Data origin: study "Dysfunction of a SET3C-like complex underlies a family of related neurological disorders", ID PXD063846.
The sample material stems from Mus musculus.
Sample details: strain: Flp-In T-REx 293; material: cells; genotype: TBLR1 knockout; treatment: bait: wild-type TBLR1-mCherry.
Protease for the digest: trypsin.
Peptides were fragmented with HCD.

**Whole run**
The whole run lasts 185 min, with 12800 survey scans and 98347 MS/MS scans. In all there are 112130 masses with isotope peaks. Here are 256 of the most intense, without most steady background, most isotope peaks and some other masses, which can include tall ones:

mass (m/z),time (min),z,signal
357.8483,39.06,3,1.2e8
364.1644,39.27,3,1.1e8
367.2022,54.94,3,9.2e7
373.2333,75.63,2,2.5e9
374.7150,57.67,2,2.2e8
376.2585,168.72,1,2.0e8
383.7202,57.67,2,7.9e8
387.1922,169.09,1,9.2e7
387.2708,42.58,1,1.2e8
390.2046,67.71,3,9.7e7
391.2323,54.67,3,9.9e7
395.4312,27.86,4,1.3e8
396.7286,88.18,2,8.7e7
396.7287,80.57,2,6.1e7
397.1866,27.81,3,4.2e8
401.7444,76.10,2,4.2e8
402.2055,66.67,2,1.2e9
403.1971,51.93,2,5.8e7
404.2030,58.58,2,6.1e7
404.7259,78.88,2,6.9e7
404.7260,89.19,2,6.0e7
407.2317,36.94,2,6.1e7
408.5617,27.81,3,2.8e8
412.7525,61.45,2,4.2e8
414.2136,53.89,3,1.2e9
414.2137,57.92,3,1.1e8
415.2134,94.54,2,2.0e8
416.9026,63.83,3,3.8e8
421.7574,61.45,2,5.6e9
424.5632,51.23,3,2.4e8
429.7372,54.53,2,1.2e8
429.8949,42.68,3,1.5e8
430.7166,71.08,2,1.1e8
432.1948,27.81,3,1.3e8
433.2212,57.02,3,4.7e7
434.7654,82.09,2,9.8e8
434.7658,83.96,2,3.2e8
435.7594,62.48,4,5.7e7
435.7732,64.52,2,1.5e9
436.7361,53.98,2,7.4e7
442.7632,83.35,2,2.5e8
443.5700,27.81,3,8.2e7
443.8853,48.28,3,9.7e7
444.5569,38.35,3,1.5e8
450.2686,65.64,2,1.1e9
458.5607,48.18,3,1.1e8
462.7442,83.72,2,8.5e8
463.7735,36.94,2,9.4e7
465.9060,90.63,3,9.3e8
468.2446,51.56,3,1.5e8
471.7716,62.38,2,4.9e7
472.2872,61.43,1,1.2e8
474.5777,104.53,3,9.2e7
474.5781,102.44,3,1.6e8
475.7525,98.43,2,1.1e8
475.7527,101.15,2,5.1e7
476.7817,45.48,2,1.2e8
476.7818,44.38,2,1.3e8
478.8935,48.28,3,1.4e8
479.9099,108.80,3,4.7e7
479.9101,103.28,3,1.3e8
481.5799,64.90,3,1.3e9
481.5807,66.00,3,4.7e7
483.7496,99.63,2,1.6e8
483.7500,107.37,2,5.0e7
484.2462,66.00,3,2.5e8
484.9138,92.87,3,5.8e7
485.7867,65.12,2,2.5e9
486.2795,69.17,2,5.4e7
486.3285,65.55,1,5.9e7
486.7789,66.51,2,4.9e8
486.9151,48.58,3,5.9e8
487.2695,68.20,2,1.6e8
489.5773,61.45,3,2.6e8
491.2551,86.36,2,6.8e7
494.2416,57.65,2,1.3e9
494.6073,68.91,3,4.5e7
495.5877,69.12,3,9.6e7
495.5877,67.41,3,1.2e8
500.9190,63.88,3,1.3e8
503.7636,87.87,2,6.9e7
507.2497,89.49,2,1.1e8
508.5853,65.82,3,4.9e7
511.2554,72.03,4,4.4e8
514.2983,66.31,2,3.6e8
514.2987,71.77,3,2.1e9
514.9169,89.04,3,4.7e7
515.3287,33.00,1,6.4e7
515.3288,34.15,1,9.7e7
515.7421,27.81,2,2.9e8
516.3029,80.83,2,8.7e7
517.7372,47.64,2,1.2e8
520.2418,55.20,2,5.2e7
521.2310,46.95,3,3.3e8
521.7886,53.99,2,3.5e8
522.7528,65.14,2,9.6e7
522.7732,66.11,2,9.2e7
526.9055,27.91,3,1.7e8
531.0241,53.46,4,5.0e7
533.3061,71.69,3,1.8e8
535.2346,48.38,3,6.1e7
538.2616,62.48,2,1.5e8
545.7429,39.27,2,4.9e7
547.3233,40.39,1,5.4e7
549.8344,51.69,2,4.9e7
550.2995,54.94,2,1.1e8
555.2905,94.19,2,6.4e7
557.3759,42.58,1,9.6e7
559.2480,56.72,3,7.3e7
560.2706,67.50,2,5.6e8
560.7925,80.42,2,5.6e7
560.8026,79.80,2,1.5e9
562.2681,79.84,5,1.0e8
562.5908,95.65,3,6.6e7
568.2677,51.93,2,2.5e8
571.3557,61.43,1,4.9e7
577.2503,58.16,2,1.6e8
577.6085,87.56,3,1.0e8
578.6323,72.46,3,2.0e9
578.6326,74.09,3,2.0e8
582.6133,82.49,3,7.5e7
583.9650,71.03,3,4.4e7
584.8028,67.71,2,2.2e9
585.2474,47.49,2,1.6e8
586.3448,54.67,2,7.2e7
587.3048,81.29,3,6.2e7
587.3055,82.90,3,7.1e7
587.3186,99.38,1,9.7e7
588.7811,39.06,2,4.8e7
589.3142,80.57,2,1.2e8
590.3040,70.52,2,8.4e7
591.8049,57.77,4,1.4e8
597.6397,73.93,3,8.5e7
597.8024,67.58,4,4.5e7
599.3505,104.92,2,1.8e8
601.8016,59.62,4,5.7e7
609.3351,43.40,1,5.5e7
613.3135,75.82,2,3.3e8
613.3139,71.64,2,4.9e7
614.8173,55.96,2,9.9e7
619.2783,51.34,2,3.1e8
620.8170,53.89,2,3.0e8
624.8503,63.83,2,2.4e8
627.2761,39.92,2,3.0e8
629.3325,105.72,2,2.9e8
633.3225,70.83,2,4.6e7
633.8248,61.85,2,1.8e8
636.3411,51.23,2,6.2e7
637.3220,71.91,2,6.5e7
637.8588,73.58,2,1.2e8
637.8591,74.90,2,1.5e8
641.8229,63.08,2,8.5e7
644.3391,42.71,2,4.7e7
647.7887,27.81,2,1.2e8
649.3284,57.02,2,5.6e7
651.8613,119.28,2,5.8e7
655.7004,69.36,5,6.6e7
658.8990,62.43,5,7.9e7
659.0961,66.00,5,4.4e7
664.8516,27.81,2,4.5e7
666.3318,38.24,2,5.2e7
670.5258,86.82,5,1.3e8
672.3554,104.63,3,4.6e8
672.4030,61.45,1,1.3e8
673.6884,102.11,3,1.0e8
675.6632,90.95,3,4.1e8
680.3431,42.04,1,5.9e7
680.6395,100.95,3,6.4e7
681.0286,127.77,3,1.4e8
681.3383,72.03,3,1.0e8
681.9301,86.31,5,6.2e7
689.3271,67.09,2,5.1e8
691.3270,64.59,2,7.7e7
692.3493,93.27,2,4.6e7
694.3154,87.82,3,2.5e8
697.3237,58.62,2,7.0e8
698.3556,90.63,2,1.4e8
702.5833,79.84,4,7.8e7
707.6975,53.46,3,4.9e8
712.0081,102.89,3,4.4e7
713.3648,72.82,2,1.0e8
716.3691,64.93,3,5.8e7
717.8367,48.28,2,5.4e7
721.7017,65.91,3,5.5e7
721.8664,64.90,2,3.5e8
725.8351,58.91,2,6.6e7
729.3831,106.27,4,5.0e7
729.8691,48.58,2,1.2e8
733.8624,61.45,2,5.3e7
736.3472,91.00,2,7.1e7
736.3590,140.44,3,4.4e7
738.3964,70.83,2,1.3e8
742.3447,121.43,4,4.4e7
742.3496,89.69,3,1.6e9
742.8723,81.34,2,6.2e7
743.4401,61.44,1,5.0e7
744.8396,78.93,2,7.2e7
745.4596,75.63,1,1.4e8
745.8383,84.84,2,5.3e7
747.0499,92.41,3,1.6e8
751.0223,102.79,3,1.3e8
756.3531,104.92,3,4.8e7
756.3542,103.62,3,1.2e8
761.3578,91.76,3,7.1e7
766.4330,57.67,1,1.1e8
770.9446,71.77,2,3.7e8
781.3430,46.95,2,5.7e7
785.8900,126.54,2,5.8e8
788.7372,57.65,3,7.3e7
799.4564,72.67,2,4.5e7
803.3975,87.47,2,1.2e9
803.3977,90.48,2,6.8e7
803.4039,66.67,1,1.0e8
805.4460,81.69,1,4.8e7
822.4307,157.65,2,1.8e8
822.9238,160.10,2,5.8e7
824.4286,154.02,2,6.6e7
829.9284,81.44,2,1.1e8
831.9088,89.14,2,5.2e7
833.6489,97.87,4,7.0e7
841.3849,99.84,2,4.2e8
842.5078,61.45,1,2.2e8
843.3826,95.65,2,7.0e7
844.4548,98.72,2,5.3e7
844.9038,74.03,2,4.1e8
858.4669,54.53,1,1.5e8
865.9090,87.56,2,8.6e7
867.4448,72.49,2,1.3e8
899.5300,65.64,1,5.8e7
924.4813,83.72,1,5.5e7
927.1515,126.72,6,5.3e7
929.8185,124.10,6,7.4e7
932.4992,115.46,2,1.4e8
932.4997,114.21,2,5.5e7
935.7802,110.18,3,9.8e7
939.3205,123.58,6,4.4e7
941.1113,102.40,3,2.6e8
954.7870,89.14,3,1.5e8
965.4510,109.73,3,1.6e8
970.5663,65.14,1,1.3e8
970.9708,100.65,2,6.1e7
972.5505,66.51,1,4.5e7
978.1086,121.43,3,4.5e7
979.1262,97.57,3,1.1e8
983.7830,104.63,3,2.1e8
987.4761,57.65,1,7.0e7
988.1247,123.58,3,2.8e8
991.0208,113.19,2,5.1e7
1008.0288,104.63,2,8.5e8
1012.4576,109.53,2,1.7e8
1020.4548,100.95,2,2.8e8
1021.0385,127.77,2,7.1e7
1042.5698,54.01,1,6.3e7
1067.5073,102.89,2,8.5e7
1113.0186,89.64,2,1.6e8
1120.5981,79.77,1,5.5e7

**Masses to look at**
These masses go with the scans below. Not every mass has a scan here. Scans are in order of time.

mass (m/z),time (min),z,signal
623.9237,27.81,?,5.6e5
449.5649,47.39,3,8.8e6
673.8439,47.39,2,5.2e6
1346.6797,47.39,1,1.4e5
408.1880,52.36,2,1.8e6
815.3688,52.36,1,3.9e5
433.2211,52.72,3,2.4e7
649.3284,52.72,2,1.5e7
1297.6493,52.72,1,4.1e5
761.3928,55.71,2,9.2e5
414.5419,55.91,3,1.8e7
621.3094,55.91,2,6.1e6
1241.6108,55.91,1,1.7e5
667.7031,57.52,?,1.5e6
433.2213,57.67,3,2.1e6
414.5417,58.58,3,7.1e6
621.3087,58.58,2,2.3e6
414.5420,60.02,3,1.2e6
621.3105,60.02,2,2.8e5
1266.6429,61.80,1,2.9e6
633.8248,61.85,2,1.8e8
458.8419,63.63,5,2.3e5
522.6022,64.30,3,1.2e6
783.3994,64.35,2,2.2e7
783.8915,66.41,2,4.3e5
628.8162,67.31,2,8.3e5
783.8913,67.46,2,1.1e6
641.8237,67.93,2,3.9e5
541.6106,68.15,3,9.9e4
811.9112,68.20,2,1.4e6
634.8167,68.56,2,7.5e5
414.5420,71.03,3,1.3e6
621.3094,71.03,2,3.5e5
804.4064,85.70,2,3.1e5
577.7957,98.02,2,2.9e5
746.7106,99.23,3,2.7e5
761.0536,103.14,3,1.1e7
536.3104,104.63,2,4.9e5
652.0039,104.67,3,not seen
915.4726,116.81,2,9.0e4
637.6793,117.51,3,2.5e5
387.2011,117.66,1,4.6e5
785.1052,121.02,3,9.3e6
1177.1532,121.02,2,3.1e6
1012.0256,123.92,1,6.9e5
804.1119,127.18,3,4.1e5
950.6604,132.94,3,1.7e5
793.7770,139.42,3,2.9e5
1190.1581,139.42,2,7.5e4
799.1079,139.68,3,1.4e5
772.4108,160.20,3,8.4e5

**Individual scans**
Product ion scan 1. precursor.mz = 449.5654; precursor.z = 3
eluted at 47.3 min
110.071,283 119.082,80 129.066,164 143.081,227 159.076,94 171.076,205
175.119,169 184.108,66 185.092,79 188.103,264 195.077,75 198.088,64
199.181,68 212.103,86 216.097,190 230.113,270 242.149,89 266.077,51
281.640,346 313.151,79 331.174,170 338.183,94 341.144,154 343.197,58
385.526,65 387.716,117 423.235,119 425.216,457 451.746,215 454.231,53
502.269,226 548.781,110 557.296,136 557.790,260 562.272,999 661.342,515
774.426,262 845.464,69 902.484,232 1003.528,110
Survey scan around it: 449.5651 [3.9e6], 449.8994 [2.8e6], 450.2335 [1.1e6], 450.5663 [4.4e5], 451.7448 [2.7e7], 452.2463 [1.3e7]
Likeliest peptide: NTQTGALVHSYR - very strong, 99%
Labelled peaks:
- y1+ +R, 175.12
- y2+ +Y, 338.18
- y3+ +S, 425.22
- y4+ +H, 562.27
- y4++, 281.64
- y5+ +V, 661.34
- y5++, 331.17
- y6+ +L, 774.43
- y6++, 387.72
- y7+ +A, 845.46
- y7++, 423.24
- y8+ +G, 902.48
- y8++, 451.75
- y9+ +T, 1003.53
- y9++, 502.27
- b2+ +NT, 216.10
- y10-H2O++, 557.30
- y10-NH3++, 557.79
- b2-H2O+, 198.09
- a2+, 188.10
- internal GA, 129.07
- internal TG, 159.08
- internal TQ-H2O, 212.10
- internal TQ, 230.11
- internal GAL, 242.15
- internal TGAL, 343.20
- immonium H, 110.07

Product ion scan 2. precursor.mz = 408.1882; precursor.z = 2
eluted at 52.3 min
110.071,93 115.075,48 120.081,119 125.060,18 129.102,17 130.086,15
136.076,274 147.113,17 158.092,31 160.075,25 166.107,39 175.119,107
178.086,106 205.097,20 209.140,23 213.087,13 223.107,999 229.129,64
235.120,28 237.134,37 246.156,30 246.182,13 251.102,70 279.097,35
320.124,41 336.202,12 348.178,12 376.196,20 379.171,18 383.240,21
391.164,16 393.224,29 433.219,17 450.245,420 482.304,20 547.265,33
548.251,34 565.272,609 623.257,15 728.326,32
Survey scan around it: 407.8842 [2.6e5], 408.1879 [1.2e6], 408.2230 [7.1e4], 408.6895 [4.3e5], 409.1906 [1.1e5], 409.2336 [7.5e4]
Likeliest peptide: SYDGFAR - very strong, 99%
Labelled peaks:
- y1+ +R, 175.12
- y2+ +A, 246.16
- y3+ +F, 393.22
- y4+ +G, 450.25
- y5+ +D, 565.27
- b2+ +SY, 251.10
- y1-NH3+, 158.09
- y2-NH3+, 229.13
- y3-NH3+, 376.20
- y4-NH3+, 433.22
- y5-H2O+, 547.27
- y5-NH3+, 548.25
- a2+, 223.11
- internal GF, 205.10
- internal YD, 279.10
- internal DGF, 320.12
- immonium F, 120.08
- immonium Y, 136.08

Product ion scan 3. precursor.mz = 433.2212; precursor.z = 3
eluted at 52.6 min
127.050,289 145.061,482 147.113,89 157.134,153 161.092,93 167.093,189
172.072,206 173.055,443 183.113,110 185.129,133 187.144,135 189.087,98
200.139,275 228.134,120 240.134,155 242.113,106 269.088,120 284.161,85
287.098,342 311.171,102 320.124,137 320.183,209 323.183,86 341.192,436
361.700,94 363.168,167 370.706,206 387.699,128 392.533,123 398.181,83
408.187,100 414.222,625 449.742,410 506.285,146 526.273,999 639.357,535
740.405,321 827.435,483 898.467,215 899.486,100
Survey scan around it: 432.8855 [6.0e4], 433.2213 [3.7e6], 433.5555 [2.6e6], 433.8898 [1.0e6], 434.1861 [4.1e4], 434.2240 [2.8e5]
Likeliest peptide: DGNLASTLGQH[Carbamidomethyl]K - strong, 85%
Labelled peaks:
- y1+ +K, 147.11
- y2+ +H[Carbamidomethyl], 341.19
- y4+ +GQ, 526.27
- y5+ +L, 639.36
- y5++, 320.18
- y6+ +T, 740.41
- y6++, 370.71
- y7+ +S, 827.44
- y7++, 414.22
- y8+ +A, 898.47
- y8++, 449.74
- y9++ +L, 506.29
- b2+ +DG, 173.06
- b3+ +N, 287.10
- y2-H2O+, 323.18
- y6-H2O++, 361.70
- b3-H2O+, 269.09
- a2+, 145.06
- internal LA-CO, 157.13
- internal ST-CO, 161.09
- internal GN, 172.07
- internal LA, 185.13
- internal ST, 189.09
- internal NL-CO, 200.14
- internal NL, 228.13

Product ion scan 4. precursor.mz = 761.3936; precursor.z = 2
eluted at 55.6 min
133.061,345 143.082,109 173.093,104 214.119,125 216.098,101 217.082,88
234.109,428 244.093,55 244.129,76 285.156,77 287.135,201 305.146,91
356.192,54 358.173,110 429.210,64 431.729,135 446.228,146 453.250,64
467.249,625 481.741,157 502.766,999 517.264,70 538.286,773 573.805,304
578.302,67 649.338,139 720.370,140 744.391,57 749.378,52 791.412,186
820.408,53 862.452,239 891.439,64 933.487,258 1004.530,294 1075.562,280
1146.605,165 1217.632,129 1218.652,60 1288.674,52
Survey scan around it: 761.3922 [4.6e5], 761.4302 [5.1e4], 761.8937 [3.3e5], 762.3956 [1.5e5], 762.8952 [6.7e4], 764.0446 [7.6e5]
Likeliest peptide: LAQQHAAAAAAAAAATN - very strong, 99%
Labelled peaks:
- y1+ +N, 133.06
- y2+ +T, 234.11
- y3+ +A, 305.15
- b5+, 578.30
- b6+ +A, 649.34
- b7+ +A, 720.37
- b8+ +A, 791.41
- b9+ +A, 862.45
- b9++, 431.73
- b10+ +A, 933.49
- b10++, 467.25
- b11+ +A, 1004.53
- b11++, 502.77
- b12+ +A, 1075.56
- b12++, 538.29
- b13+ +A, 1146.61
- b13++, 573.81
- b14+ +A, 1217.63
- b15+ +A, 1288.67
- y2-H2O+, 216.10
- y2-NH3+, 217.08
- y3-H2O+, 287.14
- y4-H2O+, 358.17
- y5-H2O+, 429.21
- internal AA, 143.08
- internal AT, 173.09
- internal AAA, 214.12
- internal AAT, 244.13
- internal AAAA, 285.16

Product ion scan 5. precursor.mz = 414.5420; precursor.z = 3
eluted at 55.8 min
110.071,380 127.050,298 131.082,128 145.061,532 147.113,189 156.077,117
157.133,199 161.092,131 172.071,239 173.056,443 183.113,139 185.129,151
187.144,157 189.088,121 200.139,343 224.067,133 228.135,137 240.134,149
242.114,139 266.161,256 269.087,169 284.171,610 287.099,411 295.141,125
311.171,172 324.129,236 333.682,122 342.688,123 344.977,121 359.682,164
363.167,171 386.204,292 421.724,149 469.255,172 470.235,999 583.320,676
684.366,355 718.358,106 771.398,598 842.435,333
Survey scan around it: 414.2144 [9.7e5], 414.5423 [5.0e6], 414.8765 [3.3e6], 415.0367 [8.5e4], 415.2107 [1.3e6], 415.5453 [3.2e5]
Compared with scan 3, the neutral mass is about 56.04 Da lighter. The peaks in common include that scan's b2+, b3+ and y1+. Moved by the same mass, divided by the ion's charge: scan 3's y4+ to 470.24, y5+ to 583.32, y6+ to 684.37, y6++ to 342.69, y7+ to 771.40.
Likeliest peptide: DGNLASTLGQ[Deamidated]HK - strong, 95%
Labelled peaks:
- y1+ +K, 147.11
- y2+ +H, 284.17
- y4+ +GQ[Deamidated], 470.24
- y5+ +L, 583.32
- y6+ +T, 684.37
- y6++, 342.69
- y7+ +S, 771.40
- y7++, 386.20
- y8+ +A, 842.44
- y8++, 421.72
- b2+ +DG, 173.06
- b3+ +N, 287.10
- y2-H2O+, 266.16
- y6-H2O++, 333.68
- y9-H2O++, 469.26
- b3-H2O+, 269.09
- a2+, 145.06
- internal LA-CO, 157.13
- internal ST-CO, 161.09
- internal GN, 172.07
- internal LA, 185.13
- internal ST, 189.09
- internal NL-CO, 200.14
- internal NL, 228.14
- internal GQ[Deamidated]H, 324.13
- immonium H, 110.07

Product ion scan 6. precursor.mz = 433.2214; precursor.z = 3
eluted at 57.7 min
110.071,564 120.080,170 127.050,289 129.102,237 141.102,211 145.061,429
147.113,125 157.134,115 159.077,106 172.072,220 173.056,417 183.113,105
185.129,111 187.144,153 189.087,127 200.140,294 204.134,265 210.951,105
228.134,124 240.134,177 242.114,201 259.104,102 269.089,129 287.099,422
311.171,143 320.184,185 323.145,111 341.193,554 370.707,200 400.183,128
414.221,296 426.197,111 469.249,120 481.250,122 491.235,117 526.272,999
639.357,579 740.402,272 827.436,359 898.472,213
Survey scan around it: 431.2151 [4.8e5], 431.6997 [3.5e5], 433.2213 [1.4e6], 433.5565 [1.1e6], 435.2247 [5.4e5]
Same precursor as scan 3, but 5 min later. Recurring here: that scan's y4+, y5+, y5++, y6+, y6++, y7+, y7++ and y8+.
Likeliest peptide: DGNLASTLGQH[Carbamidomethyl]K - moderate, 75%
Labelled peaks:
- y1+ +K, 147.11
- y2+ +H[Carbamidomethyl], 341.19
- y3+ +Q, 469.25
- y4+ +G, 526.27
- y5+ +L, 639.36
- y5++, 320.18
- y6+ +T, 740.40
- y6++, 370.71
- y7+ +S, 827.44
- y7++, 414.22
- y8+ +A, 898.47
- b2+ +DG, 173.06
- b3+ +N, 287.10
- b4+ +L, 400.18
- y1-H2O+, 129.10
- b3-H2O+, 269.09
- a2+, 145.06
- a3+, 259.10
- internal LA-CO, 157.13
- internal AS, 159.08
- internal GN, 172.07
- internal LA, 185.13
- internal ST, 189.09
- internal NL-CO, 200.14
- internal NL, 228.13
- internal QH[Carbamidomethyl], 323.15
- immonium H, 110.07

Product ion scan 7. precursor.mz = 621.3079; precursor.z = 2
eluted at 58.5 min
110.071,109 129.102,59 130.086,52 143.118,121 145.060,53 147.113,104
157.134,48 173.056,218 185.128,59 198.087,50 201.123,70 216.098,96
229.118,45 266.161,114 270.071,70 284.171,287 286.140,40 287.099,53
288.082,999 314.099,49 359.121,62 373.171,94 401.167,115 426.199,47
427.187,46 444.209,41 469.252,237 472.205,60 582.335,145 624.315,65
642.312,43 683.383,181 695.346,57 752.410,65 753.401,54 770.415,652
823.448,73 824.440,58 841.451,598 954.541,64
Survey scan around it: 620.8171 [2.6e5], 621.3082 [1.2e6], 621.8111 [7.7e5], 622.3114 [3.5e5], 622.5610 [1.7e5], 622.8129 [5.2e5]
Same neutral mass as scan 5, at another charge, but 3 min later. A modification may sit on another residue here, which would move the fragments between the two sites. Recurring here: that scan's b2+, y1+ and y2+.
Likeliest peptide: DGN[Deamidated]LASTLGQHK - very strong, 99%
Labelled peaks:
- y1+ +K, 147.11
- y2+ +H, 284.17
- y4+ +GQ, 469.25
- y5+ +L, 582.34
- y6+ +T, 683.38
- y7+ +S, 770.42
- y8+ +A, 841.45
- y9+ +L, 954.54
- b2+ +DG, 173.06
- b3+ +N[Deamidated], 288.08
- b4+ +L, 401.17
- b5+ +A, 472.21
- y1-H2O+, 129.10
- y1-NH3+, 130.09
- y2-H2O+, 266.16
- y7-H2O+, 752.41
- y8-H2O+, 823.45
- b3-H2O+, 270.07
- a2+, 145.06
- a4+, 373.17
- a5+, 444.21
- internal LA-CO, 157.13
- internal LA, 185.13
- internal N[Deamidated]L-CO, 201.12
- internal N[Deamidated]L, 229.12
- internal GN[Deamidated]L, 286.14
- immonium H, 110.07

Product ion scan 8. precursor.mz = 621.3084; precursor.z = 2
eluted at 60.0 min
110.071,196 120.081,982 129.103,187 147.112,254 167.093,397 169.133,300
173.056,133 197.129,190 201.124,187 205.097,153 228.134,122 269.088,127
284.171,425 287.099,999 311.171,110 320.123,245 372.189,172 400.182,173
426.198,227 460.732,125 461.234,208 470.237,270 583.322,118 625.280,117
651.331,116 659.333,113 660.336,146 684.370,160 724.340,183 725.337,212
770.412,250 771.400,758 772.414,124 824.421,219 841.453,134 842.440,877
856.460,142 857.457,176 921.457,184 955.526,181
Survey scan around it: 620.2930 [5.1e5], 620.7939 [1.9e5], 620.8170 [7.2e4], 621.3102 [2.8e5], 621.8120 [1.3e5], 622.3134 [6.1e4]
Same precursor as scan 7. A modification may sit on another residue here, which would move the fragments between the two sites. Shared peaks include that scan's b2+, y1+ and y2+.
Likeliest peptide: DGNLASTLGQ[Deamidated]HK - very strong, 98%
Labelled peaks:
- y1+ +K, 147.11
- y2+ +H, 284.17
- y4+ +GQ[Deamidated], 470.24
- y5+ +L, 583.32
- y6+ +T, 684.37
- y7+ +S, 771.40
- y8+ +A, 842.44
- y9+ +L, 955.53
- b2+ +DG, 173.06
- b3+ +N, 287.10
- b4+ +L, 400.18
- y1-H2O+, 129.10
- y8-H2O+, 824.42
- b3-H2O+, 269.09
- a4+, 372.19
- internal NL, 228.13
- immonium H, 110.07

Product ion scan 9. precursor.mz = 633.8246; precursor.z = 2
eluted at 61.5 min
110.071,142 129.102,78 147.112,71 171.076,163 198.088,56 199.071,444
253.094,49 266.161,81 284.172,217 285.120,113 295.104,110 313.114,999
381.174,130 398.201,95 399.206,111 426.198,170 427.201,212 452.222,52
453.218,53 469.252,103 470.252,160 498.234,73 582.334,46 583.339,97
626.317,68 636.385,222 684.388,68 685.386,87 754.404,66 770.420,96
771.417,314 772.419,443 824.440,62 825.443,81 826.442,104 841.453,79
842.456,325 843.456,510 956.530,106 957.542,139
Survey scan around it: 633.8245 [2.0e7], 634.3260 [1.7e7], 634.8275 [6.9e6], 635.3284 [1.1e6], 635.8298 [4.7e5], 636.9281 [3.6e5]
Relative to scan 7, this peptide measures about 25.03 Da heavier. The peaks in common include scan 7's y1+, y2+, y4+, y5+, y7+ and y8+. Shifted by that mass: scan 7's b3+ to 313.11, b4+ to 426.20.
Likeliest peptide: [Delta:H(2)C(2)]-DGNLASTLGQHK - strong, 85%
Labelled peaks:
- y1+ +K, 147.11
- y2+ +H, 284.17
- y4+ +GQ, 469.25
- y5+ +L, 582.33
- y7+ +ST, 770.42
- y8+ +A, 841.45
- b2+ +[Delta:H(2)C(2)]-DG, 199.07
- b3+ +N, 313.11
- b4+ +L, 426.20
- y1-H2O+, 129.10
- y2-H2O+, 266.16
- y4-NH3+, 452.22
- b3-H2O+, 295.10
- a2+, 171.08
- a3+, 285.12
- a4+, 398.20
- immonium H, 110.07

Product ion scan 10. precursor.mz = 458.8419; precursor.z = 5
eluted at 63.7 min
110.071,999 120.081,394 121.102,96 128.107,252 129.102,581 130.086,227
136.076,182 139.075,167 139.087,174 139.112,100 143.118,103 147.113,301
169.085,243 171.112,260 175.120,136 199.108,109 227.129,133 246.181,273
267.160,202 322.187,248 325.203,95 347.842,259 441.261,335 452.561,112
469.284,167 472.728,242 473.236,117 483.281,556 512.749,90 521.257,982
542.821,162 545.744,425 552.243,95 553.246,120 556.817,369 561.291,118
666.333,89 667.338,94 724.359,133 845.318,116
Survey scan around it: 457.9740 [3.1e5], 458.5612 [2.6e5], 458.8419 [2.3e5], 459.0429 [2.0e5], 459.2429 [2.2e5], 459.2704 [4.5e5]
Likeliest peptide: unidentified

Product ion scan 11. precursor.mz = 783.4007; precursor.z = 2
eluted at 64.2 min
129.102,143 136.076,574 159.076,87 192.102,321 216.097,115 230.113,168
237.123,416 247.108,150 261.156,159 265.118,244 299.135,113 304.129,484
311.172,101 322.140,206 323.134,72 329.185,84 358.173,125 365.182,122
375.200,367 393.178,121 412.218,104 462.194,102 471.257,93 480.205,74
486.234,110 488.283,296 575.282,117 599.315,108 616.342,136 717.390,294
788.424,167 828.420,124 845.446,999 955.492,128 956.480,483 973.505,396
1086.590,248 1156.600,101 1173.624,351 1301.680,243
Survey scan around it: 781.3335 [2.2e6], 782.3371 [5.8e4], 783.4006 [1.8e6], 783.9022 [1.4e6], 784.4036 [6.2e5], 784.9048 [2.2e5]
Likeliest peptide: YTGASLQGATQLNNK - very strong, 99%
Labelled peaks:
- y2+ +NK, 261.16
- y3+ +N, 375.20
- y4+ +L, 488.28
- y5+ +Q, 616.34
- y6+ +T, 717.39
- y7+ +A, 788.42
- y8+ +G, 845.45
- y9+ +Q, 973.51
- y10+ +L, 1086.59
- y11+ +S, 1173.62
- y13+ +GA, 1301.68
- b2+ +YT, 265.12
- b3+ +G, 322.14
- b4+ +A, 393.18
- b5+ +S, 480.21
- y1-H2O+, 129.10
- y3-NH3+, 358.17
- y4-NH3+, 471.26
- y5-NH3+, 599.32
- y8-NH3+, 828.42
- y9-H2O+, 955.49
- y9-NH3+, 956.48
- y11-NH3+, 1156.60
- b2-H2O+, 247.11
- b3-H2O+, 304.13
- b5-H2O+, 462.19
- b6-H2O+, 575.28
- a2+, 237.12
- a4+, 365.18
- internal TG, 159.08
- internal GAS, 216.10
- internal TQ, 230.11
- internal SLQ-H2O, 311.17
- internal SLQ, 329.19
- immonium Y, 136.08

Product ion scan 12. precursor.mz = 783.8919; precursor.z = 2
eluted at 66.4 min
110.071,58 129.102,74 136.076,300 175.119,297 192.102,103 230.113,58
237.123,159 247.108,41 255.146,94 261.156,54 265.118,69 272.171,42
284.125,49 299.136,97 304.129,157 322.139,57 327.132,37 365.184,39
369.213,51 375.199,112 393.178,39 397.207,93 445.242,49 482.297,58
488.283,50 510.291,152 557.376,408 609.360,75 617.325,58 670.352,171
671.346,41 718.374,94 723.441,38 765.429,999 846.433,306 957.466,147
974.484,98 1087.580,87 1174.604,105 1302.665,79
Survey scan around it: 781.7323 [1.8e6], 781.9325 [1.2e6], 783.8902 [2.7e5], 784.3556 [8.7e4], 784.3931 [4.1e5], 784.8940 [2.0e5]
Against scan 11, the neutral mass is about 0.98 Da heavier. Shared peaks include that scan's b2+, b3+, b4+, y2+, y3+ and y4+. Moved by the same mass: that scan's y5+ to 617.33, y6+ to 718.37, y8+ to 846.43, y9+ to 974.48, y10+ to 1087.58.
Likeliest peptide: YTGASLQGATQ[Deamidated]LNNK - very strong, 99%
Labelled peaks:
- y2+ +NK, 261.16
- y3+ +N, 375.20
- y4+ +L, 488.28
- y5+ +Q[Deamidated], 617.33
- y6+ +T, 718.37
- y8+ +GA, 846.43
- y9+ +Q, 974.48
- y10+ +L, 1087.58
- y11+ +S, 1174.60
- y13+ +GA, 1302.67
- b2+ +YT, 265.12
- b3+ +G, 322.14
- b4+ +A, 393.18
- y1-H2O+, 129.10
- y9-NH3+, 957.47
- b2-H2O+, 247.11
- b3-H2O+, 304.13
- a2+, 237.12
- a4+, 365.18
- internal TGA, 230.11
- immonium Y, 136.08

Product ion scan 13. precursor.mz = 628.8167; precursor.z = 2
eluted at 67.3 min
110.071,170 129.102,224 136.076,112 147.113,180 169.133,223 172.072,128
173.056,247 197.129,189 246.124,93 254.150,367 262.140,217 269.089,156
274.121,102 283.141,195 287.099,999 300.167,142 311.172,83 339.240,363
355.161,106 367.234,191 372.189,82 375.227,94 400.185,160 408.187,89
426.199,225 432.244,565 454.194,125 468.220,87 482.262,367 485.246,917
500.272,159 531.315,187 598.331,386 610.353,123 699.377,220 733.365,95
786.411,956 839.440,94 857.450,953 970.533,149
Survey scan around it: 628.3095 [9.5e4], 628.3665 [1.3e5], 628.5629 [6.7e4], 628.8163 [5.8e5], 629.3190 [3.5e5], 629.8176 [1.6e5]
Compared with scan 3, the neutral mass is about 41.02 Da lighter. Recurring here: scan 3's b2+, b3+ and y1+. Shifted by that mass: scan 3's y2+ to 300.17, y4+ to 485.25, y5+ to 598.33, y6+ to 699.38, y7+ to 786.41.
Likeliest peptide: DGNLASTLGQH[Oxidation]K - strong, 90%
Labelled peaks:
- y1+ +K, 147.11
- y2+ +H[Oxidation], 300.17
- y4+ +GQ, 485.25
- y5+ +L, 598.33
- y6+ +T, 699.38
- y7+ +S, 786.41
- y8+ +A, 857.45
- y9+ +L, 970.53
- b2+ +DG, 173.06
- b3+ +N, 287.10
- b4+ +L, 400.19
- y1-H2O+, 129.10
- y2-NH3+, 283.14
- y4-NH3+, 468.22
- y8-H2O+, 839.44
- b3-H2O+, 269.09
- b5-NH3+, 454.19
- a4+, 372.19
- internal GN, 172.07
- immonium H, 110.07

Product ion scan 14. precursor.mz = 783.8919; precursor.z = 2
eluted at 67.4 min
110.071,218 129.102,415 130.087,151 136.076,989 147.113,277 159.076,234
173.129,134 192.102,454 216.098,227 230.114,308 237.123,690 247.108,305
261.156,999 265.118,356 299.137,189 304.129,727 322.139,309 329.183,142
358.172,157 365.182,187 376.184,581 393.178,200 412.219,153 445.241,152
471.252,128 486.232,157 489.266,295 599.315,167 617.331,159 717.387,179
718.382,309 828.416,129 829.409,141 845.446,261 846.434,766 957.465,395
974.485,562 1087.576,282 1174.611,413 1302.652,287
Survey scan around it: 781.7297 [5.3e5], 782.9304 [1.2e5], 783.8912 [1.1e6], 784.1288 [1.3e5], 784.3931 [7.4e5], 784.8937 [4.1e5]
The same precursor as scan 12. A modification may sit on another residue here, which would move the fragments between the two sites. Recurring here: that scan's y2+, y5+, y6+, y8+, y9+, y10+, y11+ and y13+.
Likeliest peptide: YTGASLQGATQLN[Deamidated]NK - strong, 95%; else YTGASLQGATQLNN[Deamidated]K - very weak, 5%
Labelled peaks, assuming the first:
- y1+ +K, 147.11
- y2+ +N, 261.16
- y3+ +N[Deamidated], 376.18
- y4+ +L, 489.27
- y5+ +Q, 617.33
- y6+ +T, 718.38
- y8+ +GA, 846.43
- y9+ +Q, 974.49
- y10+ +L, 1087.58
- y11+ +S, 1174.61
- y13+ +GA, 1302.65
- b2+ +YT, 265.12
- b3+ +G, 322.14
- b4+ +A, 393.18
- y1-H2O+, 129.10
- y1-NH3+, 130.09
- y3-H2O+, 358.17
- y8-H2O+, 828.42
- y8-NH3+, 829.41
- y9-NH3+, 957.47
- b2-H2O+, 247.11
- b3-H2O+, 304.13
- a2+, 237.12
- a4+, 365.18
- internal TG, 159.08
- internal GAS, 216.10
- internal TQ, 230.11
- internal SLQ, 329.18
- immonium Y, 136.08

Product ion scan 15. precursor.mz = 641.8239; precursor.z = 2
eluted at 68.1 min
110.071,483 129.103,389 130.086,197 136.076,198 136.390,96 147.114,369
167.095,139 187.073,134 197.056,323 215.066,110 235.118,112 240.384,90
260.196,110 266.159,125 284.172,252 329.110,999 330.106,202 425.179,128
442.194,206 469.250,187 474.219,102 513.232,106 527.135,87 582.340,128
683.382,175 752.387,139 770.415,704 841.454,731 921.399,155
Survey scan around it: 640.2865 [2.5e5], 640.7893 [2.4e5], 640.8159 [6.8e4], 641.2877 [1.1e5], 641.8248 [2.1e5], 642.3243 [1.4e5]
Against scan 9, the neutral mass is about 16.00 Da heavier. Recurring here: that scan's y1+, y2+, y4+, y5+, y7+ and y8+. Moved by the same mass: scan 9's b2+ to 215.07, b3+ to 329.11, b4+ to 442.19.
Likeliest peptide: [Acetyl]-DGNLASTLGQHK - strong, 90%
Labelled peaks:
- y1+ +K, 147.11
- y2+ +H, 284.17
- y4+ +GQ, 469.25
- y5+ +L, 582.34
- y6+ +T, 683.38
- y7+ +S, 770.42
- y8+ +A, 841.45
- b2+ +[Acetyl]-DG, 215.07
- b3+ +N, 329.11
- b4+ +L, 442.19
- b5+ +A, 513.23
- y1-H2O+, 129.10
- y1-NH3+, 130.09
- y2-H2O+, 266.16
- b2-H2O+, 197.06
- a2+, 187.07
- immonium H, 110.07

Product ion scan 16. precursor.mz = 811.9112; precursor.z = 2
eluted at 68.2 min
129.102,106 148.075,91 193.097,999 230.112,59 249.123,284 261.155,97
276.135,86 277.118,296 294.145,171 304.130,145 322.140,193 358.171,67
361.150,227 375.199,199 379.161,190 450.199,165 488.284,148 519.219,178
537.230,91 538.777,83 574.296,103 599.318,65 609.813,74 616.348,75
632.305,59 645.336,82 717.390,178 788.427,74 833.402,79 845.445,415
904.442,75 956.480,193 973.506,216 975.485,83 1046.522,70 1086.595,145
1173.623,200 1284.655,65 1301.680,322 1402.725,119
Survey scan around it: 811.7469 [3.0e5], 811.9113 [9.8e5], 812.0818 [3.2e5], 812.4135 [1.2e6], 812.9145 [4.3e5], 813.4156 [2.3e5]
Compared with scan 11, the neutral mass is about 57.02 Da heavier. The peaks in common include scan 11's y5+, y6+, y7+, y8+, y9+, y10+, y11+ and y13+. Shifted by that mass: that scan's b2+ to 322.14, b3+ to 379.16, b4+ to 450.20, b5+ to 537.23.
Likeliest peptide: [Carbamidomethyl]-YTGASLQGATQLNNK - strong, 85%
Labelled peaks:
- y2+ +NK, 261.16
- y3+ +N, 375.20
- y4+ +L, 488.28
- y5+ +Q, 616.35
- y6+ +T, 717.39
- y7+ +A, 788.43
- y8+ +G, 845.45
- y9+ +Q, 973.51
- y10+ +L, 1086.60
- y11+ +S, 1173.62
- y13+ +GA, 1301.68
- y14+ +T, 1402.73
- b2+ +[Carbamidomethyl]-YT, 322.14
- b3+ +G, 379.16
- b4+ +A, 450.20
- b5+ +S, 537.23
- y1-H2O+, 129.10
- y3-NH3+, 358.17
- y5-NH3+, 599.32
- y9-NH3+, 956.48
- y13-NH3+, 1284.66
- b2-H2O+, 304.13
- b3-H2O+, 361.15
- b5-H2O+, 519.22
- b6-H2O+, 632.31
- a1+, 193.10
- a2+, 294.15
- internal TQ, 230.11

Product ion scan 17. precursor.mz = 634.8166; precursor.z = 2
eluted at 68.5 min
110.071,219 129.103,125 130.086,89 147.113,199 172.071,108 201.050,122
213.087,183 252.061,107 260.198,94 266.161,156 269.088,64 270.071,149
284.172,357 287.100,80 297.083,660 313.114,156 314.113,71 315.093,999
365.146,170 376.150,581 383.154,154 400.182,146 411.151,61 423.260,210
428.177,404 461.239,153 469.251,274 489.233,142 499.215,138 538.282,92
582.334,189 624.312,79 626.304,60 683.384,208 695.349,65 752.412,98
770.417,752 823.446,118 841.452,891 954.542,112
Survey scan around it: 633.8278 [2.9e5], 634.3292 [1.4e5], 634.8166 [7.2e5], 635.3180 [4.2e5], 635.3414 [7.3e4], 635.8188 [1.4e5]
Relative to scan 9, the neutral mass is about 1.98 Da heavier. The peaks in common include scan 9's y1+, y2+, y4+, y5+, y7+ and y8+. Moved by the same mass: that scan's b2+ to 201.05, b3+ to 315.09, b4+ to 428.18.
Likeliest peptide: [Formyl]-DGNLASTLGQHK - strong, 85%
Labelled peaks:
- y1+ +K, 147.11
- y2+ +H, 284.17
- y4+ +GQ, 469.25
- y5+ +L, 582.33
- y6+ +T, 683.38
- y7+ +S, 770.42
- y8+ +A, 841.45
- y9+ +L, 954.54
- b2+ +[Formyl]-DG, 201.05
- b3+ +N, 315.09
- b4+ +L, 428.18
- b5+ +A, 499.22
- y1-H2O+, 129.10
- y1-NH3+, 130.09
- y2-H2O+, 266.16
- y8-H2O+, 823.45
- b3-H2O+, 297.08
- b4-NH3+, 411.15
- a3+, 287.10
- a4+, 400.18
- precursor-NH3++, 626.30
- internal GN, 172.07
- immonium H, 110.07

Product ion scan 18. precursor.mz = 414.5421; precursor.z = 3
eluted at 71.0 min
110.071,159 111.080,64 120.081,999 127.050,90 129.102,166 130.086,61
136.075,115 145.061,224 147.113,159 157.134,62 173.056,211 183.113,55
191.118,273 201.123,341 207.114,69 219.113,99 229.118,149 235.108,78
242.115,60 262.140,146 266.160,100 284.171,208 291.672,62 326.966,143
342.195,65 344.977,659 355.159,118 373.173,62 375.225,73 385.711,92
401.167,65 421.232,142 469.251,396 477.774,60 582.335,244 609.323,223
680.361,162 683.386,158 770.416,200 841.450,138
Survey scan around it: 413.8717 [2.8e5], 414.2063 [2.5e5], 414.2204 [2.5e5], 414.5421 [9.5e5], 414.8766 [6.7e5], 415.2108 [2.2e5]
Same precursor as scan 5, but 15 min later. A modification may sit on another residue here, which would move the fragments between the two sites. Shared peaks include that scan's b2+, y1+ and y2+.
Likeliest peptide: DGN[Deamidated]LASTLGQHK - very strong, 98%
Labelled peaks:
- y1+ +K, 147.11
- y2+ +H, 284.17
- y4+ +GQ, 469.25
- y5+ +L, 582.34
- y5++, 291.67
- y6+ +T, 683.39
- y6++, 342.20
- y7+ +S, 770.42
- y7++, 385.71
- y8+ +A, 841.45
- y8++, 421.23
- y9++ +L, 477.77
- b2+ +DG, 173.06
- b4+ +N[Deamidated]L, 401.17
- y1-H2O+, 129.10
- y1-NH3+, 130.09
- y2-H2O+, 266.16
- a2+, 145.06
- a4+, 373.17
- immonium H, 110.07

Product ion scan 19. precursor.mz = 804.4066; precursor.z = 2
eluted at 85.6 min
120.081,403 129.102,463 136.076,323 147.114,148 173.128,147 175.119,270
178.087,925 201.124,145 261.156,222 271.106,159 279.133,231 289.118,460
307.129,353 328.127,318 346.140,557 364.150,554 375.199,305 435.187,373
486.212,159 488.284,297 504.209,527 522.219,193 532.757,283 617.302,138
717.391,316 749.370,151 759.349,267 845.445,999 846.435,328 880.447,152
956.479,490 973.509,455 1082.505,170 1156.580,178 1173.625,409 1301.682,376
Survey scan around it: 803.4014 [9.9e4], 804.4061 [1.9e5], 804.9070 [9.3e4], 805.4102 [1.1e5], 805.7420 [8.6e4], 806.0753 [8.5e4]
Relative to scan 16, this peptide measures about 15.01 Da lighter. Recurring here: scan 16's y2+, y3+, y4+, y6+, y8+, y9+, y11+ and y13+. Shifted by that mass: that scan's b2+ to 307.13, b3+ to 364.15, b4+ to 435.19, b5+ to 522.22.
Likeliest peptide: [Acetyl]-YTGASLQGATQLNNK - strong, 90%
Labelled peaks:
- y1+ +K, 147.11
- y2+ +N, 261.16
- y3+ +N, 375.20
- y4+ +L, 488.28
- y6+ +TQ, 717.39
- y8+ +GA, 845.45
- y9+ +Q, 973.51
- y11+ +SL, 1173.63
- y13+ +GA, 1301.68
- b2+ +[Acetyl]-YT, 307.13
- b3+ +G, 364.15
- b4+ +A, 435.19
- b5+ +S, 522.22
- y1-H2O+, 129.10
- y9-NH3+, 956.48
- b2-H2O+, 289.12
- b3-H2O+, 346.14
- b5-H2O+, 504.21
- a1+, 178.09
- a2+, 279.13
- internal SL-CO, 173.13
- internal SL, 201.12
- immonium Y, 136.08

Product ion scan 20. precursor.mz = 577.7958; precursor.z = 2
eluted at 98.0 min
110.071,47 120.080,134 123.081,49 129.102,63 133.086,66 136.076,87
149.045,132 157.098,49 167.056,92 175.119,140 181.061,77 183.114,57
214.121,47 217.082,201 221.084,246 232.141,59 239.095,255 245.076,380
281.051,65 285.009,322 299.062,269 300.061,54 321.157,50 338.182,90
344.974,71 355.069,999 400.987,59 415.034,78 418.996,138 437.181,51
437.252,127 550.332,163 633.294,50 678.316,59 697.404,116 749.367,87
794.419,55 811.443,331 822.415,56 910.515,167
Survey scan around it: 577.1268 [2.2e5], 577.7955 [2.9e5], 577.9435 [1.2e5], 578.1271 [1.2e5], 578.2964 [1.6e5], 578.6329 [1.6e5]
Likeliest peptide: DEVNFLVYR - very strong, 99%
Labelled peaks:
- y1+ +R, 175.12
- y2+ +Y, 338.18
- y3+ +V, 437.25
- y4+ +L, 550.33
- y5+ +F, 697.40
- y6+ +N, 811.44
- y7+ +V, 910.52
- b2+ +DE, 245.08
- y2-NH3+, 321.16
- y6-NH3+, 794.42
- a2+, 217.08
- immonium F, 120.08
- immonium Y, 136.08

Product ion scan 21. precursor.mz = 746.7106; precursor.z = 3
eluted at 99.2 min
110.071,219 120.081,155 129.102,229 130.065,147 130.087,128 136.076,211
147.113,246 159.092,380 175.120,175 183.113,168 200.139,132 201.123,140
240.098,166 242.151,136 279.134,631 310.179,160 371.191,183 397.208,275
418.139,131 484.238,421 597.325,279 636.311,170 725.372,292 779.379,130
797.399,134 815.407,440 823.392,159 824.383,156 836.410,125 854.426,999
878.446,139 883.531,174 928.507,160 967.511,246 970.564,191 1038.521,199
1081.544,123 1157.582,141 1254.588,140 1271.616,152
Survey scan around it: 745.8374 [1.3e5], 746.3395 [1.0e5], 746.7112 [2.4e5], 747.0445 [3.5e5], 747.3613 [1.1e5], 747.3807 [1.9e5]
Likeliest peptide: [Delta:H(2)C(2)]-SKELTTEIDNNIEQISSYK - strong, 85%
Labelled peaks:
- y1+ +K, 147.11
- y2+ +Y, 310.18
- y3+ +S, 397.21
- y4+ +S, 484.24
- y5+ +I, 597.33
- y6+ +Q, 725.37
- y7+ +E, 854.43
- y8+ +I, 967.51
- y9+ +N, 1081.54
- b2+ +[Delta:H(2)C(2)]-SK, 242.15
- b3+ +E, 371.19
- b7+, 815.41
- b8+ +I, 928.51
- b10+ +DN, 1157.58
- b11+ +N, 1271.62
- b11++, 636.31
- y1-H2O+, 129.10
- y1-NH3+, 130.09
- y7-H2O+, 836.41
- b7-H2O+, 797.40
- b11-NH3+, 1254.59
- internal IS-H2O, 183.11
- internal IS, 201.12
- immonium Y, 136.08

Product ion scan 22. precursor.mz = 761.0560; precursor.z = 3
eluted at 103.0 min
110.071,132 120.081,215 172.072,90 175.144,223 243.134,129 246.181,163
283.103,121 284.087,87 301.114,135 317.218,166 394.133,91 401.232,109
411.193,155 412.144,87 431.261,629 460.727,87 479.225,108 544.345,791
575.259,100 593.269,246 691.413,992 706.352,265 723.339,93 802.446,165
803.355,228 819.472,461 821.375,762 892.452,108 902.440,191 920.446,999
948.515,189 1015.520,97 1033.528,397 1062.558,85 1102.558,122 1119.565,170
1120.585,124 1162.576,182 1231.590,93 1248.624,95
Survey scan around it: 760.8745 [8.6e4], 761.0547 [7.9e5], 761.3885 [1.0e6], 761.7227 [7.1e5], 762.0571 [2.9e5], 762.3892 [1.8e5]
Likeliest peptide: no reliable match

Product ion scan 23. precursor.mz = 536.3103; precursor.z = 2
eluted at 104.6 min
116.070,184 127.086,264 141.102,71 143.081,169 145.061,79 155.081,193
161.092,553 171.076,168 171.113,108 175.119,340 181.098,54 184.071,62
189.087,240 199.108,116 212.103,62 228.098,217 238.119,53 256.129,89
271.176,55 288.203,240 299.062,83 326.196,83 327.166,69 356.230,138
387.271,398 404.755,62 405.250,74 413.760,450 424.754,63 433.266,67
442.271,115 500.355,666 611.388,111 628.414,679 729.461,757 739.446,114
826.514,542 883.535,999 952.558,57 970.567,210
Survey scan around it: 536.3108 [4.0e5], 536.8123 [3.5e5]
Likeliest peptide: TSGPTQLVLR - very strong, 99%
Labelled peaks:
- y1+ +R, 175.12
- y2+ +L, 288.20
- y3+ +V, 387.27
- y4+ +L, 500.36
- y5+ +Q, 628.41
- y6+ +T, 729.46
- y7+ +P, 826.51
- y7++, 413.76
- y8+ +G, 883.54
- y8++, 442.27
- y9+ +S, 970.57
- b2+ +TS, 189.09
- y2-NH3+, 271.18
- y5-NH3+, 611.39
- y6-H2O++, 356.23
- y7-H2O++, 404.76
- y7-NH3++, 405.25
- y8-H2O++, 433.27
- y9-H2O+, 952.56
- b2-H2O+, 171.08
- b3-H2O+, 228.10
- a2+, 161.09
- internal GP-CO, 127.09
- internal SG, 145.06
- internal GP, 155.08
- internal PT-CO, 171.11
- internal PT-H2O, 181.10
- internal PT, 199.11
- internal GPT-H2O, 238.12
- internal GPT, 256.13
- internal PTQ, 327.17

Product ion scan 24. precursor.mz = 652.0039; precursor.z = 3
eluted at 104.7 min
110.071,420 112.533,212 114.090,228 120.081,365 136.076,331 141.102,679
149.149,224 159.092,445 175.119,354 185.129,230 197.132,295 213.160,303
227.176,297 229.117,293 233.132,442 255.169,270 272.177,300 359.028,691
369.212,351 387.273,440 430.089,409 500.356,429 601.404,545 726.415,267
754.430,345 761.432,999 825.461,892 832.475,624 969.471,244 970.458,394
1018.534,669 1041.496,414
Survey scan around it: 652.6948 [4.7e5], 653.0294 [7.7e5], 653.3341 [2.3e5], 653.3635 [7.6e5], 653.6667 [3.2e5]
Likeliest peptide: no reliable match

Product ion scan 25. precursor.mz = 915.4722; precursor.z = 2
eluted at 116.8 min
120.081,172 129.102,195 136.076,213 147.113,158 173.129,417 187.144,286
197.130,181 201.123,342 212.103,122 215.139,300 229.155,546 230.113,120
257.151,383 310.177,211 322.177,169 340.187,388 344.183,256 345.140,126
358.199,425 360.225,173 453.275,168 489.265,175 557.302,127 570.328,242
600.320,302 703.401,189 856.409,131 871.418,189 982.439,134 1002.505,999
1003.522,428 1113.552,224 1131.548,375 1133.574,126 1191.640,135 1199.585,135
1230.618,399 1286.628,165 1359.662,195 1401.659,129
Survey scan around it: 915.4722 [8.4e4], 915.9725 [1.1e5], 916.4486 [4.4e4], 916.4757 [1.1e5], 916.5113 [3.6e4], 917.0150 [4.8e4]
Likeliest peptide: [Acetyl]-TITLEVEPSDTIENVK - moderate, 80%
Labelled peaks:
- y1+ +K, 147.11
- y3+ +NV, 360.23
- y4+ +E, 489.27
- y6+ +TI, 703.40
- y9+ +PSD, 1002.51
- y10+ +E, 1131.55
- y11+ +V, 1230.62
- y12+ +E, 1359.66
- b2+ +[Acetyl]-TI, 257.15
- b3+ +T, 358.20
- b5+ +LE, 600.32
- y1-H2O+, 129.10
- y10-H2O+, 1113.55
- b3-H2O+, 340.19
- b4-H2O+, 453.28
- a2+, 229.16
- internal IT-CO, 187.14
- internal IT-H2O, 197.13
- internal IT, 215.14
- internal TLE, 344.18

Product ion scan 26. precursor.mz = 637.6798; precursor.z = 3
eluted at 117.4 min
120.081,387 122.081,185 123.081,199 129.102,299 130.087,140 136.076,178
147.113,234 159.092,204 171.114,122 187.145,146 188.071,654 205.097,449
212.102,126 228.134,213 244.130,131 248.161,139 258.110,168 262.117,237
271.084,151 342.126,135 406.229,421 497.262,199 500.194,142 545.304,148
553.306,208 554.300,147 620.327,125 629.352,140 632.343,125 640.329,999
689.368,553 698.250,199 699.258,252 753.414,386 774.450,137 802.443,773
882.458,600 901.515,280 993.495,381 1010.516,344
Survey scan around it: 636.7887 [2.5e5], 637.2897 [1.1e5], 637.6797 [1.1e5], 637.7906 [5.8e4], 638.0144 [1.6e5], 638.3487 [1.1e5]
Likeliest peptide: EKLGFAGVVQEISFGTTK - very strong, 99%
Labelled peaks:
- y1+ +K, 147.11
- y2+ +T, 248.16
- y4+ +GT, 406.23
- y6+ +SF, 640.33
- y7+ +I, 753.41
- y8+ +E, 882.46
- y9+ +Q, 1010.52
- b8+, 802.44
- b9+ +V, 901.52
- y1-H2O+, 129.10
- y1-NH3+, 130.09
- y9-NH3+, 993.50
- a8+, 774.45
- internal LG, 171.11
- internal GF, 205.10
- internal VQ, 228.13
- internal QE, 258.11
- immonium F, 120.08

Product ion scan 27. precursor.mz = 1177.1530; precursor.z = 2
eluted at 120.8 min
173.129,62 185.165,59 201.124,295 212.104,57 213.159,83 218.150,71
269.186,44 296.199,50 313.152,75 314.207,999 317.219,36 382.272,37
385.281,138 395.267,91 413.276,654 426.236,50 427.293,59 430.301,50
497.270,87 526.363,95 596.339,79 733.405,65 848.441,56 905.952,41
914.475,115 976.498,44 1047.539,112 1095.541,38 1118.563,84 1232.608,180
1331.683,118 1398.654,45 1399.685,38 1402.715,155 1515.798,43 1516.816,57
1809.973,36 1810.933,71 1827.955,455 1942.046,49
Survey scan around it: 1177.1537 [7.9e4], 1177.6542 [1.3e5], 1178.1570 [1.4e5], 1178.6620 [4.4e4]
Likeliest peptide: SLLVIPNTLAVNAAQDSTDLVAK - very strong, 99%
Labelled peaks:
- y2+ +AK, 218.15
- y3+ +V, 317.22
- y4+ +L, 430.30
- y7+ +STD, 733.41
- y8+ +D, 848.44
- y9+ +Q, 976.50
- y10+ +A, 1047.54
- y11+ +A, 1118.56
- y12+ +N, 1232.61
- y13+ +V, 1331.68
- y14+ +A, 1402.72
- y15+ +L, 1515.80
- y18+ +PNT, 1827.96
- y18++, 914.48
- b2+ +SL, 201.12
- b3+ +L, 314.21
- b4+ +V, 413.28
- b5+ +I, 526.36
- y18-NH3+, 1810.93
- y18-NH3++, 905.95
- b3-H2O+, 296.20
- b4-H2O+, 395.27
- a2+, 173.13
- a4+, 385.28
- internal LV-CO, 185.17
- internal PN, 212.10
- internal LV, 213.16
- internal PNT, 313.15
- internal IPNT, 426.24
- internal PNTLA, 497.27
- internal PNTLAV, 596.34

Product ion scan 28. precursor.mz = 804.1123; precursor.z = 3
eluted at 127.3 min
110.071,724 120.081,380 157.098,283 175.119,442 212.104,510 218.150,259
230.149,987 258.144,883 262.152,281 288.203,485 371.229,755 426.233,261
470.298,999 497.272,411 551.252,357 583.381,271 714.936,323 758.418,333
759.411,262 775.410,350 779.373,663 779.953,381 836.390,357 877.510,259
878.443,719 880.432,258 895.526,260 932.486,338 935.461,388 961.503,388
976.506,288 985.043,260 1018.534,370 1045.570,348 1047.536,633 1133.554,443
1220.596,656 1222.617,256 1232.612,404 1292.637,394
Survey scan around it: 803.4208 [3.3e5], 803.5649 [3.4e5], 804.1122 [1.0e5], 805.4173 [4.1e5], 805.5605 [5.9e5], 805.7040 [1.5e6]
Likeliest peptide: [Carbamidomethyl]-SLLVIPNTLAVNAAQDSTDLVAK - weak, 40%
Labelled peaks:
- y2+ +AK, 218.15
- y9+, 976.51
- y10+ +A, 1047.54
- y12+ +NA, 1232.61
- b2+ +[Carbamidomethyl]-SL, 258.14
- b3+ +L, 371.23
- b4+ +V, 470.30
- b5+ +I, 583.38
- b8+ +PNT, 895.53
- b8-H2O+, 877.51
- a2+, 230.15
- internal IPNT, 426.23
- internal PNTLA, 497.27

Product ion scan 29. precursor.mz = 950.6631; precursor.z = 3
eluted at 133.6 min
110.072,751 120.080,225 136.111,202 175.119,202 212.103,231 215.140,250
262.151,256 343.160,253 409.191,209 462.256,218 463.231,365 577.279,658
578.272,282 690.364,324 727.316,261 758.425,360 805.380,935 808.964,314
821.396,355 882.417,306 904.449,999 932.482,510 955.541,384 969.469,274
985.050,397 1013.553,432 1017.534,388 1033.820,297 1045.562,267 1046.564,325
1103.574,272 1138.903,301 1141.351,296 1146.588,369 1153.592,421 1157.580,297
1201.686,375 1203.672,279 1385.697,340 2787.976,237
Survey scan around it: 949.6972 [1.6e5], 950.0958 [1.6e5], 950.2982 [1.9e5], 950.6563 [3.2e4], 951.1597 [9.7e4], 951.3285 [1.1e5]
Likeliest peptide: unassigned

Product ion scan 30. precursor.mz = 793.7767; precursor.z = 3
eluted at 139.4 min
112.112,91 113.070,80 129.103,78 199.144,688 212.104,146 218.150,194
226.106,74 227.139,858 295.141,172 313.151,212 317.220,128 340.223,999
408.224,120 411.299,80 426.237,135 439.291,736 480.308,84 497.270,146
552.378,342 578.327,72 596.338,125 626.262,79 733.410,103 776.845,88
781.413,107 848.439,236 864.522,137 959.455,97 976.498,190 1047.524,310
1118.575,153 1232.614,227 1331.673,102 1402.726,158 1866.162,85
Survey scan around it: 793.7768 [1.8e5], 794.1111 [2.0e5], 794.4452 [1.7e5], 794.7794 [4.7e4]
Against scan 27, this peptide measures about 26.02 Da heavier. The peaks in common include that scan's y7+, y8+, y9+, y10+, y11+, y12+, y13+ and y14+. Shifted by that mass: scan 27's b2+ to 227.14, b3+ to 340.22, b4+ to 439.29, b5+ to 552.38.
Likeliest peptide: [Delta:H(2)C(2)]-SLLVIPNTLAVNAAQDSTDLVAK - strong, 90%
Labelled peaks:
- y2+ +AK, 218.15
- y3+ +V, 317.22
- y7+, 733.41
- y8+ +D, 848.44
- y9+ +Q, 976.50
- y10+ +A, 1047.52
- y11+ +A, 1118.58
- y12+ +N, 1232.61
- y13+ +V, 1331.67
- y14+ +A, 1402.73
- b2+ +[Delta:H(2)C(2)]-SL, 227.14
- b3+ +L, 340.22
- b4+ +V, 439.29
- b5+ +I, 552.38
- b8+ +PNT, 864.52
- y1-H2O+, 129.10
- a2+, 199.14
- a4+, 411.30
- internal PN, 212.10
- internal PNT-H2O, 295.14
- internal PNT, 313.15
- internal IPNT, 426.24
- internal PNTLA, 497.27
- internal PNTLAV, 596.34

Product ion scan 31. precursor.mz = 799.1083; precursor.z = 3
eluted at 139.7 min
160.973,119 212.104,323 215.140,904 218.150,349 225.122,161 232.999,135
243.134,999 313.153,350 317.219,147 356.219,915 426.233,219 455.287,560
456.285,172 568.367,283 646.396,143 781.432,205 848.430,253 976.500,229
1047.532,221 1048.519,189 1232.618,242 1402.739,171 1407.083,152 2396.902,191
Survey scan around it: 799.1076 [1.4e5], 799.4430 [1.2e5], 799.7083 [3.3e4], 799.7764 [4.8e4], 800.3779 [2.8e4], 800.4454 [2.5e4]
Relative to scan 27, the neutral mass is about 42.01 Da heavier. Shared peaks include that scan's y2+, y3+, y8+, y9+, y10+ and y12+. Shifted by that mass: that scan's b2+ to 243.13, b3+ to 356.22, b4+ to 455.29, b5+ to 568.37.
Likeliest peptide: [Acetyl]-SLLVIPNTLAVNAAQDSTDLVAK - strong, 90%
Labelled peaks:
- y2+ +AK, 218.15
- y3+ +V, 317.22
- y8+, 848.43
- y9+ +Q, 976.50
- y10+ +A, 1047.53
- y12+ +NA, 1232.62
- b2+ +[Acetyl]-SL, 243.13
- b3+ +L, 356.22
- b4+ +V, 455.29
- b5+ +I, 568.37
- b2-H2O+, 225.12
- a2+, 215.14
- internal PN, 212.10
- internal PNT, 313.15
- internal IPNT, 426.23

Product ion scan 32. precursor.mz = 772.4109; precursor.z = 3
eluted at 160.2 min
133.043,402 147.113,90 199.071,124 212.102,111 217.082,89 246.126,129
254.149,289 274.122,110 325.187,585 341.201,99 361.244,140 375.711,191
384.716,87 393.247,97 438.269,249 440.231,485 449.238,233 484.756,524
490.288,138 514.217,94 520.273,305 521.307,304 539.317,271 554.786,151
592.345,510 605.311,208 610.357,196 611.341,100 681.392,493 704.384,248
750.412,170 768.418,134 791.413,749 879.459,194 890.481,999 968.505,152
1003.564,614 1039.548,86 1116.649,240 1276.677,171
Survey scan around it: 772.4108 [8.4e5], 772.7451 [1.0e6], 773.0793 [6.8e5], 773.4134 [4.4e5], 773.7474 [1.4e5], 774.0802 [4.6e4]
Likeliest peptide: [Delta:H(2)C(2)]-INALTAASEAAC[Carbamidomethyl]LIVSVDETIK - strong, 85%
Labelled peaks:
- y1+ +K, 147.11
- y3+ +TI, 361.24
- y4+ +E, 490.29
- y5+ +D, 605.31
- y6+ +V, 704.38
- y7+ +S, 791.41
- y8+ +V, 890.48
- y9+ +I, 1003.56
- y10+ +L, 1116.65
- y11+ +C[Carbamidomethyl], 1276.68
- b2+ +[Delta:H(2)C(2)]-IN, 254.15
- b3+ +A, 325.19
- b4+ +L, 438.27
- b5+ +T, 539.32
- b6+ +A, 610.36
- b7+ +A, 681.39
- b8+ +S, 768.42
- b10+ +EA, 968.51
- b11+ +A, 1039.55
- b5-H2O+, 521.31
- b6-H2O+, 592.35
- b8-H2O+, 750.41
- b9-H2O+, 879.46
- internal SE-H2O, 199.07
- internal SE, 217.08
- internal C[Carbamidomethyl]L-CO, 246.13
- internal C[Carbamidomethyl]L, 274.12
- immonium C(cam), 133.04

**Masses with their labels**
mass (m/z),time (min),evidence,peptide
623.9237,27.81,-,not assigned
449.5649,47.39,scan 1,NTQTGALVHSYR
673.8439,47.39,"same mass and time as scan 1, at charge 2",NTQTGALVHSYR
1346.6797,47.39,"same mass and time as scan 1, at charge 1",NTQTGALVHSYR
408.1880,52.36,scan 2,SYDGFAR
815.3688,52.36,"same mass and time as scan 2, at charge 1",SYDGFAR
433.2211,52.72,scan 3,DGNLASTLGQH[Carbamidomethyl]K
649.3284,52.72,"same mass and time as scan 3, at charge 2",DGNLASTLGQH[Carbamidomethyl]K
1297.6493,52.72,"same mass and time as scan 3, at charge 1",DGNLASTLGQH[Carbamidomethyl]K
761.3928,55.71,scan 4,LAQQHAAAAAAAAAATN
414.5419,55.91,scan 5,DGNLASTLGQ[Deamidated]HK
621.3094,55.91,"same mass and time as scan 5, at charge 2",DGNLASTLGQ[Deamidated]HK
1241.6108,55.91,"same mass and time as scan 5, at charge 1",DGNLASTLGQ[Deamidated]HK
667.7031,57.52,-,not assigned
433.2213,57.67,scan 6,DGNLASTLGQH[Carbamidomethyl]K (uncertain)
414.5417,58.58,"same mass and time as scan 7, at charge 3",DGN[Deamidated]LASTLGQHK
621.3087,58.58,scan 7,DGN[Deamidated]LASTLGQHK
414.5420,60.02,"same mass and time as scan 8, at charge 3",DGNLASTLGQ[Deamidated]HK
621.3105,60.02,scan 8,DGNLASTLGQ[Deamidated]HK
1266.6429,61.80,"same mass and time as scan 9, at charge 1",[Delta:H(2)C(2)]-DGNLASTLGQHK
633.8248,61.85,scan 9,[Delta:H(2)C(2)]-DGNLASTLGQHK
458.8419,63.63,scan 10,not assigned
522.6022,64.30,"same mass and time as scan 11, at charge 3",YTGASLQGATQLNNK
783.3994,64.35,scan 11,YTGASLQGATQLNNK
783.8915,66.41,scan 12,YTGASLQGATQ[Deamidated]LNNK
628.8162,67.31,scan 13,DGNLASTLGQH[Oxidation]K
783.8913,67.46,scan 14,YTGASLQGATQLN[Deamidated]NK (site uncertain)
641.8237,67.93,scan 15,[Acetyl]-DGNLASTLGQHK
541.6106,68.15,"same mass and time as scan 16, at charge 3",[Carbamidomethyl]-YTGASLQGATQLNNK
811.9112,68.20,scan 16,[Carbamidomethyl]-YTGASLQGATQLNNK
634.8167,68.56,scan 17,[Formyl]-DGNLASTLGQHK
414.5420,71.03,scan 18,DGN[Deamidated]LASTLGQHK
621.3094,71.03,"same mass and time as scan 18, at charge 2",DGN[Deamidated]LASTLGQHK
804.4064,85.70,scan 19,[Acetyl]-YTGASLQGATQLNNK
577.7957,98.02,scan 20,DEVNFLVYR
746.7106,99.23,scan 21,[Delta:H(2)C(2)]-SKELTTEIDNNIEQISSYK
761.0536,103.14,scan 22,not assigned
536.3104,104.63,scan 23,TSGPTQLVLR
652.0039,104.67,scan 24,not assigned
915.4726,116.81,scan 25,[Acetyl]-TITLEVEPSDTIENVK (uncertain)
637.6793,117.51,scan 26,EKLGFAGVVQEISFGTTK
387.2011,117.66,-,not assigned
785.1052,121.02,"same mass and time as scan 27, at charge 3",SLLVIPNTLAVNAAQDSTDLVAK
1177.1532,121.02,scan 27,SLLVIPNTLAVNAAQDSTDLVAK
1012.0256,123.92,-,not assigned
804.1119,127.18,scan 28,[Carbamidomethyl]-SLLVIPNTLAVNAAQDSTDLVAK (only a guess)
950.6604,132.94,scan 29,not assigned
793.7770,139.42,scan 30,[Delta:H(2)C(2)]-SLLVIPNTLAVNAAQDSTDLVAK
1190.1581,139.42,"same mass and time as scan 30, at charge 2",[Delta:H(2)C(2)]-SLLVIPNTLAVNAAQDSTDLVAK
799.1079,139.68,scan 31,[Acetyl]-SLLVIPNTLAVNAAQDSTDLVAK
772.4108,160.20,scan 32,[Delta:H(2)C(2)]-INALTAASEAAC[Carbamidomethyl]LIVSVDETIK